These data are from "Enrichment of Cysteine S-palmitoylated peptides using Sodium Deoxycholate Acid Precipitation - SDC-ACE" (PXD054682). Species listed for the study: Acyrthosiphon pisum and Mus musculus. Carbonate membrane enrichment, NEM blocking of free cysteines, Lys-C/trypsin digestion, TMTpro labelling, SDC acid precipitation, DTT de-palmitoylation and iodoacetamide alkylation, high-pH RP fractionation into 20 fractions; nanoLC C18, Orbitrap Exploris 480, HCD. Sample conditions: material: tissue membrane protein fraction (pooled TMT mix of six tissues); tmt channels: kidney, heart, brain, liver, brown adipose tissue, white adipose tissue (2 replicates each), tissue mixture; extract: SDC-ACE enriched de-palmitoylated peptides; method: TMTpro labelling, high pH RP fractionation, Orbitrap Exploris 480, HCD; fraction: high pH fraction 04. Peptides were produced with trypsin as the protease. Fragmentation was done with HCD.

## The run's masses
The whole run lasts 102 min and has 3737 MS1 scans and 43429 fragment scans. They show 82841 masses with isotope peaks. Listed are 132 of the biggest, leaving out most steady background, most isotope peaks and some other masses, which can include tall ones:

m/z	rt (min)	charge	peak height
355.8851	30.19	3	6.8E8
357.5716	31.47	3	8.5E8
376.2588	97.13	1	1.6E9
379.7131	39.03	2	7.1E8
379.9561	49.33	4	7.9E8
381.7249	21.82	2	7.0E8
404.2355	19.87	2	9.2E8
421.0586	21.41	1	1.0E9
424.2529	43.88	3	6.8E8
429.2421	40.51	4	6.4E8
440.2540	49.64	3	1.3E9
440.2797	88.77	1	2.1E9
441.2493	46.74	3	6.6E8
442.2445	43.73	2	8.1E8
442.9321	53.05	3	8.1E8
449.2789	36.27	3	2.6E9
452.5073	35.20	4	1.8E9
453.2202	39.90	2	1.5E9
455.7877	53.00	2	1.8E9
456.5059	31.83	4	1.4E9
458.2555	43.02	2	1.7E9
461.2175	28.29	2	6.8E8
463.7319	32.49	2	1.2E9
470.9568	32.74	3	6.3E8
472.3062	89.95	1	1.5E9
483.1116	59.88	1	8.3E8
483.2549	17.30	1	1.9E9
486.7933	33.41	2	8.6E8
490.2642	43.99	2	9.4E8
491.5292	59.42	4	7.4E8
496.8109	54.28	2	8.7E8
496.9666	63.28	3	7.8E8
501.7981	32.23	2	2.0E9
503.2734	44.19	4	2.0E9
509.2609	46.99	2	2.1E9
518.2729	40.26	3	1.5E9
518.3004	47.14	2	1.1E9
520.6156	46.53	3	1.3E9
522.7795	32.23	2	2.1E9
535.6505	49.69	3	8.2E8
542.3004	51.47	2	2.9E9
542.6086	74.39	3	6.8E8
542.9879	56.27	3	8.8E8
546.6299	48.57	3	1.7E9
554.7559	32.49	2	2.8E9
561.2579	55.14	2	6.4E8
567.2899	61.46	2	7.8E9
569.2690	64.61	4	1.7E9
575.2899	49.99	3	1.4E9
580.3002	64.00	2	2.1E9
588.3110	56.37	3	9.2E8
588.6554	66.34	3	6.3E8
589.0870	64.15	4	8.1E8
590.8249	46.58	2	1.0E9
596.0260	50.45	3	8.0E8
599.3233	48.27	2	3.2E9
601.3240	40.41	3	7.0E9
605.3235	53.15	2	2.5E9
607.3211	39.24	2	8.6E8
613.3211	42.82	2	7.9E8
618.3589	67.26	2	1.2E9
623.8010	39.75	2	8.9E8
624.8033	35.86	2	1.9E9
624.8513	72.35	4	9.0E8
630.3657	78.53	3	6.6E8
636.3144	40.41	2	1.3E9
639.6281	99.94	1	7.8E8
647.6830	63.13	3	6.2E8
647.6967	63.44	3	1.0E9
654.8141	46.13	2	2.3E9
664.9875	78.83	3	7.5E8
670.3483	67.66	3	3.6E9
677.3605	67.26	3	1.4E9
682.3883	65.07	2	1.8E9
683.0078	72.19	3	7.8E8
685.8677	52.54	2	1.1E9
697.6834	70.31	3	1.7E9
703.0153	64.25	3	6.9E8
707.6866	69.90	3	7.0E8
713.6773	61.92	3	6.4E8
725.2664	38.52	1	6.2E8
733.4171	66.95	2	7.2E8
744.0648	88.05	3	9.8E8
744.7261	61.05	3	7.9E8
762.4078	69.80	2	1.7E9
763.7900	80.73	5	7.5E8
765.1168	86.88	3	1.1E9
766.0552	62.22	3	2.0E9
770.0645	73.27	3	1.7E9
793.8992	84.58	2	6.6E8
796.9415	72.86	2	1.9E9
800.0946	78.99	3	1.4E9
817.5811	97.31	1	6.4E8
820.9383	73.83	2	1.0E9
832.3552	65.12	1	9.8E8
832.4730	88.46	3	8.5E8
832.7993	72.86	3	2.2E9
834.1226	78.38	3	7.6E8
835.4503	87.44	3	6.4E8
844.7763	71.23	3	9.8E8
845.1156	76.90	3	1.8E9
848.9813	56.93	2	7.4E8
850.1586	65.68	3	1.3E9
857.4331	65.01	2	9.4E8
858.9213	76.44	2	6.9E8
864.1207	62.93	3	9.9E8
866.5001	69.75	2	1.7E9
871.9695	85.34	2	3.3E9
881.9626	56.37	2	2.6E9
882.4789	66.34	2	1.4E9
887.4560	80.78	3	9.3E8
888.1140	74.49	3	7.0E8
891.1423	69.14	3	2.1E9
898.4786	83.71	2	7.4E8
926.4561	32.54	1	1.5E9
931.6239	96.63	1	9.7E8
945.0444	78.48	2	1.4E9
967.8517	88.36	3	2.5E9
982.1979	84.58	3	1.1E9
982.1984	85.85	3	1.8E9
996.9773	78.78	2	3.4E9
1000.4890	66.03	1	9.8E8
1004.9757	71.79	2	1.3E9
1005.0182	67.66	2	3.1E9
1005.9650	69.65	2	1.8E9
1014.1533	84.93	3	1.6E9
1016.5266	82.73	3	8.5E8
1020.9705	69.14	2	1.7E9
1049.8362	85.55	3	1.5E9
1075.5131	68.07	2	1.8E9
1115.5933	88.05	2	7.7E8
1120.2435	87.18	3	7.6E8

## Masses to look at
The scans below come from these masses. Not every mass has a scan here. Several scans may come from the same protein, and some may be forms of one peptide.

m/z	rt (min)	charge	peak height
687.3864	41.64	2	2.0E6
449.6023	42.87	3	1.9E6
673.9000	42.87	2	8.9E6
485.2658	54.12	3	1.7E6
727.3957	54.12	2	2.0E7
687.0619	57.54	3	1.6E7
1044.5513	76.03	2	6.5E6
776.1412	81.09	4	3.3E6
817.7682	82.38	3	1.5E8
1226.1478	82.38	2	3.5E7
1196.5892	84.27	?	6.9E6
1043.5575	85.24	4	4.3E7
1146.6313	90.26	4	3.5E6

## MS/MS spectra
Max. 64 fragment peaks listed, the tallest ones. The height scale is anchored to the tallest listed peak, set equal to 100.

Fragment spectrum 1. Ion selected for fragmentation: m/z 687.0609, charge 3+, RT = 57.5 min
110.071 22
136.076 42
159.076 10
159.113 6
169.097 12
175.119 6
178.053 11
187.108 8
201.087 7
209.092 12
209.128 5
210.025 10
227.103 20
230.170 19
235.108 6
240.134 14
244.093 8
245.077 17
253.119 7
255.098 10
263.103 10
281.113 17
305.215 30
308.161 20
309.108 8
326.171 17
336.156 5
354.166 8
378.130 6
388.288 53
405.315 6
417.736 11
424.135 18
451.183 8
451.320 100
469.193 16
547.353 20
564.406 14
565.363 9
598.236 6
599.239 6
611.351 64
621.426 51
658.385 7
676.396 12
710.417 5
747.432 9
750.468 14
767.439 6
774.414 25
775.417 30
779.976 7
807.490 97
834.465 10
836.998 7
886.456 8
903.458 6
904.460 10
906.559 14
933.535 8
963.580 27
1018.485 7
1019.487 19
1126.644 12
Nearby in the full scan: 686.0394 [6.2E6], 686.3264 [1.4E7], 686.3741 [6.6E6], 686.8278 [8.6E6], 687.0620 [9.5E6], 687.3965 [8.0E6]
Ranking: {"VSAENK(tmtpro)YGVGEGLK(tmtpro)": "99%"}
From: Titin (Ttn, A2ASS6)
Annotation:
ion	m/z
y1	451.32
y2	564.41
y3	621.43
y4	750.47
y5	807.49
y6	906.56
y7	963.58
y8	1126.64
y9++	779.98
y10++	837.00
b2	187.11
b6	933.54
b2-H2O	169.10
b3-H2O	240.13
a2	159.11
int GEG	244.09
int ENK(tmtpro)-H2O	658.39
int ENK(tmtpro)	676.40
int NK(tmtpro)Y	710.42
int AENK(tmtpro)	747.43
int NK(tmtpro)YG	767.44
immonium Y	136.08
cleaved tag	305.22

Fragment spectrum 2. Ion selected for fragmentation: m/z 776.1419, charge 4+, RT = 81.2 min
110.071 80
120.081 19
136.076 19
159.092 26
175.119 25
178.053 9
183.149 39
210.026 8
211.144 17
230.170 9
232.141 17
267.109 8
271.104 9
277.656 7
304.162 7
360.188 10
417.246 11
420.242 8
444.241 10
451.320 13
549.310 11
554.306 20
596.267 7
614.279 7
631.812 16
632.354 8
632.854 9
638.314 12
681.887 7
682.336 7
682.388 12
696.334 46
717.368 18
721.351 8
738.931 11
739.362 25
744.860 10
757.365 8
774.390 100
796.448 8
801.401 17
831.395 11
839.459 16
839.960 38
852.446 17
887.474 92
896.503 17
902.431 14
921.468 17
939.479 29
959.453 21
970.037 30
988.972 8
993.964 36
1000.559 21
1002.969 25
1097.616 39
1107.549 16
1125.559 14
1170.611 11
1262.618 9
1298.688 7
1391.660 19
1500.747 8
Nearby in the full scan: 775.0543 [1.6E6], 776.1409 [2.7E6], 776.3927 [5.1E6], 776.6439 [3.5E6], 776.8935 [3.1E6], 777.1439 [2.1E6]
Ranking: {"(tmtpro)-DSMTISWHEPLSDGGSPILGYHIER": "99%"}
From: Titin (Ttn, A2ASS6)
Annotation:
ion	m/z
y1	175.12
y2	304.16
y3	417.25
y4	554.31
y4++	277.66
y5	717.37
y6	774.39
y7	887.47
y7++	444.24
y8	1000.56
y9	1097.62
y9++	549.31
y12	1298.69
y14	1500.75
b1	420.24
b3	638.31
b4	739.36
b5	852.45
b6	939.48
b7	1125.56
b8	1262.62
b8++	631.81
b9	1391.66
b9++	696.33
b10++	744.86
b11++	801.40
b13++	902.43
b15++	959.45
b16++	1002.97
y6-NH3	757.37
b4-H2O	721.35
b6-H2O	921.47
b7-H2O	1107.55
b16-H2O++	993.96
int PL-CO	183.15
int PL	211.14
int HE	267.11
immonium H	110.07
immonium Y	136.08
immonium W	159.09

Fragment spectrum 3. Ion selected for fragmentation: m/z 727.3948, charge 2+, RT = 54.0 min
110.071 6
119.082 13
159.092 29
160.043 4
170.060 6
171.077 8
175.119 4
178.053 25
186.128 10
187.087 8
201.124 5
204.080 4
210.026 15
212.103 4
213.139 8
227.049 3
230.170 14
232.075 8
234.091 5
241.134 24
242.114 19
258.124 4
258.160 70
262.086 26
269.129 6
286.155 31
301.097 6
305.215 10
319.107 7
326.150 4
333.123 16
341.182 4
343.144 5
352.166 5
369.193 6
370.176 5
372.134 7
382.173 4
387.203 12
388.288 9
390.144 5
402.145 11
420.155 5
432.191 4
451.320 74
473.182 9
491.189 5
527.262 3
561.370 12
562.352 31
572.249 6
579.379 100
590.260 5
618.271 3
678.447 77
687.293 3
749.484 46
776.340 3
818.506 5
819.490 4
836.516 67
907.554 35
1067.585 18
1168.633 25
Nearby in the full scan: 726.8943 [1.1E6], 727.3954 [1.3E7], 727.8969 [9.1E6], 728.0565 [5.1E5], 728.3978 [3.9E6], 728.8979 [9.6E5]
Ranking: {"WVTC(cam)ASAVQK(tmtpro)": "99%"}
From: Titin (Ttn, A2ASS6)
Annotation:
ion	m/z
y1	451.32
y2	579.38
y3	678.45
y4	749.48
y5	836.52
y6	907.55
y7	1067.59
y8	1168.63
b2	286.16
b3	387.20
b5	618.27
b7	776.34
y2-H2O	561.37
y2-NH3	562.35
y5-H2O	818.51
y5-NH3	819.49
b3-H2O	369.19
b6-H2O	687.29
a2	258.16
int VT	201.12
int C(cam)A-CO	204.08
int C(cam)A	232.08
int TC(cam)-CO	234.09
int TC(cam)	262.09
int C(cam)AS-H2O	301.10
int C(cam)AS	319.11
int TC(cam)A	333.12
int C(cam)ASA	390.14
int TC(cam)AS	420.16
int VTC(cam)A	432.19
immonium W	159.09
cleaved tag	305.22

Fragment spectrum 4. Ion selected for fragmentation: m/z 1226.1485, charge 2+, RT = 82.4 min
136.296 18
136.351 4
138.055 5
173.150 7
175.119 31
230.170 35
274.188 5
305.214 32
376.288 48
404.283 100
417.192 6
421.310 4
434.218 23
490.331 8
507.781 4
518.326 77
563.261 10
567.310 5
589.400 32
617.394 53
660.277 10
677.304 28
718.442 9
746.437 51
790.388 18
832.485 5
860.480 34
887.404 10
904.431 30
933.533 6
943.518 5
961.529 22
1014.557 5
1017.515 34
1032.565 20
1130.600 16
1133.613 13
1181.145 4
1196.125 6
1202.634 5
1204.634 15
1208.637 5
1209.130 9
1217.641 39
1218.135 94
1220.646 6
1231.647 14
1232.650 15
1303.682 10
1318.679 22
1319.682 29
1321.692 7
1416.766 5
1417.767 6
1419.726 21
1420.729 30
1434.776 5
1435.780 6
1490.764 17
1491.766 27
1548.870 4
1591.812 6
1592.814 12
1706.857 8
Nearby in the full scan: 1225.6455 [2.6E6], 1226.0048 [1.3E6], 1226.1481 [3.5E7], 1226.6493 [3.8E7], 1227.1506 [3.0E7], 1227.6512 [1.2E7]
Ranking: {"(tmtpro)-VNVENTATSTILNINEC(cam)VR": "99%"}
From: Titin (Ttn, A2ASS6)
Annotation:
ion	m/z
y1	175.12
y2	274.19
y3	434.22
y4	563.26
y5	677.30
y6	790.39
y7	904.43
y8	1017.52
y9	1130.60
y10	1231.65
y11	1318.68
y12	1419.73
y13	1490.76
y14	1591.81
b1	404.28
b2	518.33
b3	617.39
b4	746.44
b5	860.48
b6	961.53
b7	1032.57
b8	1133.61
b9	1220.65
b10	1321.69
b11	1434.78
y3-NH3	417.19
y5-NH3	660.28
y7-NH3	887.40
b6-H2O	943.52
b7-H2O	1014.56
b9-H2O	1202.63
b10-H2O	1303.68
b11-H2O	1416.77
a1	376.29
a2	490.33
a3	589.40
a4	718.44
a5	832.49
a6	933.53
precursor-NH3++	1217.64
cleaved tag	305.21
precursor-NH3++ 13C	1218.14
y10 13C	1232.65
y11 13C	1319.68
b11-H2O 13C	1417.77
y12 13C	1420.73
b11 13C	1435.78
y13 13C	1491.77
y14 13C	1592.81

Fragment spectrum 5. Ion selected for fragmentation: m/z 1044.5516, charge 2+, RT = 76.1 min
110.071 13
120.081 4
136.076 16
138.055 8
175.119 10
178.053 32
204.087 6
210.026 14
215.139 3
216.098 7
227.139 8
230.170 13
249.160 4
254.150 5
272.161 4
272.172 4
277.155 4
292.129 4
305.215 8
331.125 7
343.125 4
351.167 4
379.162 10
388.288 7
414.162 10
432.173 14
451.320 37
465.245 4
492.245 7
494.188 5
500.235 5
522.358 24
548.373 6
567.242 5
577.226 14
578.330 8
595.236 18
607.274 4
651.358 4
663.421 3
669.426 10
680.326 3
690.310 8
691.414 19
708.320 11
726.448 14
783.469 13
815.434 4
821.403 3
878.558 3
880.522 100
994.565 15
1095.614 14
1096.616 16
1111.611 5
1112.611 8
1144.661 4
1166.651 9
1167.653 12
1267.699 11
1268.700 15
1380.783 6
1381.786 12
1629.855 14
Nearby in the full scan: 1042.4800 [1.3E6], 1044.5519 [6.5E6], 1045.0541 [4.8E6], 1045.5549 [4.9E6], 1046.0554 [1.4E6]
Ranking: {"TDSGAYILTATNPGGFAK(tmtpro)": "99%"}
From: Titin (Ttn, A2ASS6)
Annotation:
ion	m/z
y1	451.32
y2	522.36
y3	669.43
y4	726.45
y5	783.47
y6	880.52
y7	994.57
y8	1095.61
y9	1166.65
y10	1267.70
y11	1380.78
b5	432.17
b6	595.24
b7	708.32
b8	821.40
b4-H2O	343.13
b5-H2O	414.16
b6-H2O	577.23
b7-H2O	690.31
a6	567.24
a7	680.33
int LT	215.14
int TN	216.10
int YI-CO	249.16
int YI	277.16
int GAY	292.13
int DSGA	331.13
int SGAY	379.16
immonium F	120.08
immonium Y	136.08
cleaved tag	305.22
y8 13C	1096.62
y9 13C	1167.65
y10 13C	1268.70

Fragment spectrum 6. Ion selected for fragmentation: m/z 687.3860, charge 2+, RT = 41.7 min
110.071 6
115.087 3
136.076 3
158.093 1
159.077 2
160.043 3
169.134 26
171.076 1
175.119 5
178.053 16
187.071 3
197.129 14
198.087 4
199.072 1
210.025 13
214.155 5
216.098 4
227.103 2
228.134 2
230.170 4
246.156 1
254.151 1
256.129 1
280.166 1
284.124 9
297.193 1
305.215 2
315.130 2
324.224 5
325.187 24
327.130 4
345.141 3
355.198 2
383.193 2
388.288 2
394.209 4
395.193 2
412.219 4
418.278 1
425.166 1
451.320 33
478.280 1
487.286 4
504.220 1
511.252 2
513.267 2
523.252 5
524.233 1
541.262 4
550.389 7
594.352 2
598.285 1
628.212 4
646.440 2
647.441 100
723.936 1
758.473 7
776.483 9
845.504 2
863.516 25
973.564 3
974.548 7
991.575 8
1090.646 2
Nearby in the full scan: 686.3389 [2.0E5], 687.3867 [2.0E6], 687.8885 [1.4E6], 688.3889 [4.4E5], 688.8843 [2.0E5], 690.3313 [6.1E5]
Ranking: {"GEPVQSEPVK(tmtpro)": "99%"}
From: Titin (Ttn, A2ASS6)
Annotation:
ion	m/z
y1	451.32
y2	550.39
y3	647.44
y4	776.48
y5	863.52
y6	991.58
y7	1090.65
y8++	594.35
b2	187.07
b3	284.12
b4	383.19
b5	511.25
b6	598.29
y4-H2O	758.47
y5-H2O	845.50
y6-H2O	973.56
y6-NH3	974.55
y6-H2O++	487.29
a2	159.08
a3	256.13
a4	355.20
int PV-CO	169.13
int PV	197.13
int QS-H2O	198.09
int QS	216.10
int EP	227.10
int VQ	228.13
int PVQ	325.19
int QSE-H2O	327.13
int QSE	345.14
int PVQS	412.22
int PVQSE	541.26
cleaved tag	305.22

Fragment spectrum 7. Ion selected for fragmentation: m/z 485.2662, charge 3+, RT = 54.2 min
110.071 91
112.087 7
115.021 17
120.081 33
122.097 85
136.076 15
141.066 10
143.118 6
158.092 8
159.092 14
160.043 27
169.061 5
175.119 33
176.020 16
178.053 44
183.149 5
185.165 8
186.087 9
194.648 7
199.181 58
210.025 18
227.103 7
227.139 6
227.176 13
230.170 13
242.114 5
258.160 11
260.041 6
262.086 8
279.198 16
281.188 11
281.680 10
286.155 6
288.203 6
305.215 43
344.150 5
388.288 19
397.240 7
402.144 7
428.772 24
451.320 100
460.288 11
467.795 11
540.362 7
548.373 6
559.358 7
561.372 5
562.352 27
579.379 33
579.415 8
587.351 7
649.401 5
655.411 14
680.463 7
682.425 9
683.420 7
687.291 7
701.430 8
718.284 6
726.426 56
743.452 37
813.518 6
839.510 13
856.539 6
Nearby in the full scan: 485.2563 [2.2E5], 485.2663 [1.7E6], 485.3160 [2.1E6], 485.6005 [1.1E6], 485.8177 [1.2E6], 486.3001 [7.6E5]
Same neutral mass as scan 3, in a different charge state and at about the same time. Shared peaks include scan 3's b2, y1 and y2.
Ranking: {"WVTC(cam)ASAVQK(tmtpro)": "55%"}
From: Titin (Ttn, A2ASS6), if the peptide is right
Annotation:
ion	m/z
y1	451.32
y2	579.38
b2	286.16
y2-H2O	561.37
y2-NH3	562.35
y2-NH3++	281.68
b6-H2O	687.29
a2	258.16
immonium W	159.09
cleaved tag	305.22

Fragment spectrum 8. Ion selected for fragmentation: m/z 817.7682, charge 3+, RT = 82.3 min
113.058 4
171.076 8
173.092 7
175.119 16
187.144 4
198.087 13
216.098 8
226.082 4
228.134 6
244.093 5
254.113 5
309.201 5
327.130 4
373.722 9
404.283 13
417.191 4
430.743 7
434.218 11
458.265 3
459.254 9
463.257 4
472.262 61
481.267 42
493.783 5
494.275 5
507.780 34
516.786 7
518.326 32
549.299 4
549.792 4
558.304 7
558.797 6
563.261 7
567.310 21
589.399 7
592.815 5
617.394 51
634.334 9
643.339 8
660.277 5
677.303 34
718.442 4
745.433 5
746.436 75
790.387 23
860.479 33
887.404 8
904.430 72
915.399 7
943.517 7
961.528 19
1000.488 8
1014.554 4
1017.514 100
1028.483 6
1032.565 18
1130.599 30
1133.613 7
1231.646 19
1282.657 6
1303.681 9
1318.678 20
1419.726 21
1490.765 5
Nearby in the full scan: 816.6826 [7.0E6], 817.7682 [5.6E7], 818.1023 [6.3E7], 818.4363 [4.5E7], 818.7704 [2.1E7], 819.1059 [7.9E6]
Same neutral mass as scan 4, in a different charge state and at about the same time. Recurring here: that scan's y6, y7, y8, y9, y10, y11, y12 and y13.
Ranking: {"(tmtpro)-VNVENTATSTILNINEC(cam)VR": "99%"}
From: Titin (Ttn, A2ASS6)
Annotation:
ion	m/z
y1	175.12
y3	434.22
y4	563.26
y5	677.30
y6	790.39
y7	904.43
y8	1017.51
y9	1130.60
y10	1231.65
y11	1318.68
y12	1419.73
y13	1490.77
b1	404.28
b2	518.33
b3	617.39
b4	746.44
b5	860.48
b6	961.53
b7	1032.57
b8	1133.61
y3-NH3	417.19
y5-NH3	660.28
y7-NH3	887.40
y8-NH3	1000.49
b6-H2O	943.52
b7-H2O	1014.55
b10-H2O	1303.68
a3	589.40
a4	718.44
int TA	173.09
int NT-H2O	198.09
int NT	216.10
int EN-H2O	226.08
int LN	228.13
int EN	244.09

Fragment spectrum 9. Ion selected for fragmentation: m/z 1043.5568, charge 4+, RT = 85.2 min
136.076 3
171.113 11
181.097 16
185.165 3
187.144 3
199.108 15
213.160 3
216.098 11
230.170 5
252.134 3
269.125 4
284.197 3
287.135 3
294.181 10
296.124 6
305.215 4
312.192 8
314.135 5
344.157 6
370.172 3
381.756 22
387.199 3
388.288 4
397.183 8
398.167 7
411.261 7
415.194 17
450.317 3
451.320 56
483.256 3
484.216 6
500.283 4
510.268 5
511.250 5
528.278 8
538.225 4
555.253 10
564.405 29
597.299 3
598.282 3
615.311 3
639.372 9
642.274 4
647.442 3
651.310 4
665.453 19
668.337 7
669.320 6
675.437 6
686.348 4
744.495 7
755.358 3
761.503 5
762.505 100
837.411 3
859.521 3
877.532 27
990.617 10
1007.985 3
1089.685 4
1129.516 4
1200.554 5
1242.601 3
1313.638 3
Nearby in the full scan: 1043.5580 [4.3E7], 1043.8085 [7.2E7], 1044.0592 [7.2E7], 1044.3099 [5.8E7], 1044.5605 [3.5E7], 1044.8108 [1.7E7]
Ranking: {"NTAGAISAPSESTGTIIC(cam)K(tmtpro)DEYEAPTIVLDPTIK(tmtpro)": "90%"}
From: Titin (Ttn, A2ASS6)
Annotation:
ion	m/z
y1	451.32
y2	564.41
y3	665.45
y4	762.51
y4++	381.76
y5	877.53
y6	990.62
y7	1089.69
b2	216.10
b3	287.14
b4	344.16
b5	415.19
b6	528.28
b7	615.31
b8	686.35
y3-H2O	647.44
y4-H2O	744.50
y5-H2O	859.52
b3-H2O	269.13
b5-H2O	397.18
b5-NH3	398.17
b6-H2O	510.27
b6-NH3	511.25
b7-H2O	597.30
b7-NH3	598.28
b8-H2O	668.34
b8-NH3	669.32
a5	387.20
a6	500.28
int PT-CO	171.11
int PT-H2O	181.10
int IV-CO	185.17
int PT	199.11
int IV	213.16
int PTI-H2O	294.18
int PSE-H2O	296.12
int PTI	312.19
int PSE	314.14
int PTIV	411.26
int PTIVLD	639.37
int C(cam)K(tmtpro)DE	837.41
immonium Y	136.08
cleaved tag	305.22

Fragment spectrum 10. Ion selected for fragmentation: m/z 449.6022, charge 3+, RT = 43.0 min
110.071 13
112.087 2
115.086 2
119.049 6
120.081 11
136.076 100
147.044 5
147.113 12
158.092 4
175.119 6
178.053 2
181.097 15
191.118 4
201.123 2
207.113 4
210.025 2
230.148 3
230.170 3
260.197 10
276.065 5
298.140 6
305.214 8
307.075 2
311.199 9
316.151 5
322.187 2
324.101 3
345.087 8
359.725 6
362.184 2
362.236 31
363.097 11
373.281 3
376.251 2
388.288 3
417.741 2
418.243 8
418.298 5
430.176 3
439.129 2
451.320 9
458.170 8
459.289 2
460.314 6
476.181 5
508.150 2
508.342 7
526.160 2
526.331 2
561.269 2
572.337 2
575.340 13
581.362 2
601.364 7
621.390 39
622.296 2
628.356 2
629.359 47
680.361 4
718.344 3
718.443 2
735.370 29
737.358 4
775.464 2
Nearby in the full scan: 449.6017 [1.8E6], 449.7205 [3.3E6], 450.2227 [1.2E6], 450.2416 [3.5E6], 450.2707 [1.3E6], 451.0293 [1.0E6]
Ranking: {"(tmtpro)-GPP(ox)GPP(ox)GK(tmtpro)": "90%"}
From: Titin (Ttn, A2ASS6) (or a close relative)
Annotation:
ion	m/z
y1	451.32
y2	508.34
y3	621.39
y3++	311.20
y4	718.44
y4++	359.73
y5	775.46
b1	362.24
b2	459.29
b3	572.34
b4	629.36
a4	601.36
cleaved tag	305.21

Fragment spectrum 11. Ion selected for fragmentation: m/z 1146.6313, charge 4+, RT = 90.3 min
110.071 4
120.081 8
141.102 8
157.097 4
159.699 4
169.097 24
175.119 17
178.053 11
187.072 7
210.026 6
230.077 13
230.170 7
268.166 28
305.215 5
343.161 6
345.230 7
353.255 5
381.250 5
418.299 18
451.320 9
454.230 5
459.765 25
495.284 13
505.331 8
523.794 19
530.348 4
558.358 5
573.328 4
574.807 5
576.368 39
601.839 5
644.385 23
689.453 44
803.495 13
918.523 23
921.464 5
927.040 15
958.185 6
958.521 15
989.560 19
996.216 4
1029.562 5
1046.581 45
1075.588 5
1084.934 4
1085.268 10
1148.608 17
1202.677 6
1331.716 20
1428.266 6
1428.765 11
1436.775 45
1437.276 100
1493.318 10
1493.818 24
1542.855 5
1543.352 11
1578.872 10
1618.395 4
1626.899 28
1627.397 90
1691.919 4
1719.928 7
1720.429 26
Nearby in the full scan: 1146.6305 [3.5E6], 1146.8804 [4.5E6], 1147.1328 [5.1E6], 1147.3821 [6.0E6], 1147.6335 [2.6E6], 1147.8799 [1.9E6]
Ranking: {"(tmtpro)-ISAINDAGVGEPAVIPNVEIVEK(tmtpro)EVAPDFELDAELRR": "99%"}
From: Titin (Ttn, A2ASS6)
Annotation:
ion	m/z
y1	175.12
y5	644.39
y9	1148.61
y9++	574.81
y11+++	454.23
y22++	1436.78
y22+++	958.19
y23++	1493.32
y24++	1542.86
y26++	1626.90
y26+++	1084.93
y28++	1719.93
b1	418.30
b2	505.33
b3	576.37
b4	689.45
b5	803.50
b6	918.52
b7	989.56
b8	1046.58
b10	1202.68
b11	1331.72
b12	1428.77
y22-NH3++	1428.27
y26-NH3++	1618.40
b3-H2O	558.36
b8-NH3	1029.56
int PA-CO	141.10
int GV	157.10
int PA	169.10
int DA	187.07
int ND	230.08
int PAV	268.17
int IND	343.16
int PAVI	381.25
immonium F	120.08
cleaved tag	305.22
y22+++ 13C	958.52
y26+++ 13C	1085.27
y22++ 13C	1437.28
y23++ 13C	1493.82
y24++ 13C	1543.35
y26++ 13C	1627.40
y28++ 13C	1720.43

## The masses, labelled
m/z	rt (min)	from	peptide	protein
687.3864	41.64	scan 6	GEPVQSEPVK(tmtpro)	Ttn
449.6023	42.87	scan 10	(tmtpro)-GPP(ox)GPP(ox)GK(tmtpro)	Ttn (or a close relative)
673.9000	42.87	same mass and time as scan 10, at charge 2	(tmtpro)-GPP(ox)GPP(ox)GK(tmtpro)	Ttn (or a close relative)
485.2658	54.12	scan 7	WVTC(cam)ASAVQK(tmtpro) (uncertain)	Ttn, if the peptide is right
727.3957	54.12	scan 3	WVTC(cam)ASAVQK(tmtpro)	Ttn
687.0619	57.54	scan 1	VSAENK(tmtpro)YGVGEGLK(tmtpro)	Ttn
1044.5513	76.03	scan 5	TDSGAYILTATNPGGFAK(tmtpro)	Ttn
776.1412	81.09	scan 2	(tmtpro)-DSMTISWHEPLSDGGSPILGYHIER	Ttn
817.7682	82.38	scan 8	(tmtpro)-VNVENTATSTILNINEC(cam)VR	Ttn
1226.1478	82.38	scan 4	(tmtpro)-VNVENTATSTILNINEC(cam)VR	Ttn
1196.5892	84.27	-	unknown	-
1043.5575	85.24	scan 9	NTAGAISAPSESTGTIIC(cam)K(tmtpro)DEYEAPTIVLDPTIK(tmtpro)	Ttn
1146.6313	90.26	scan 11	(tmtpro)-ISAINDAGVGEPAVIPNVEIVEK(tmtpro)EVAPDFELDAELRR	Ttn

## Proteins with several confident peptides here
- Scans 1, 2, 3, 4, 5, 6, 8, 9, 10 and 11: 9 peptides of Titin (Ttn, A2ASS6). These scans cover residues 21912-21921, 21939-21952, 22141-22174, 22344-22353, 22359-22366, 22537-22573, 22901-22919, 23062-23086 and 23316-23333 of its 35213 residues. 1 of the peptides could also come from a close relative. Scan 7 may belong here too.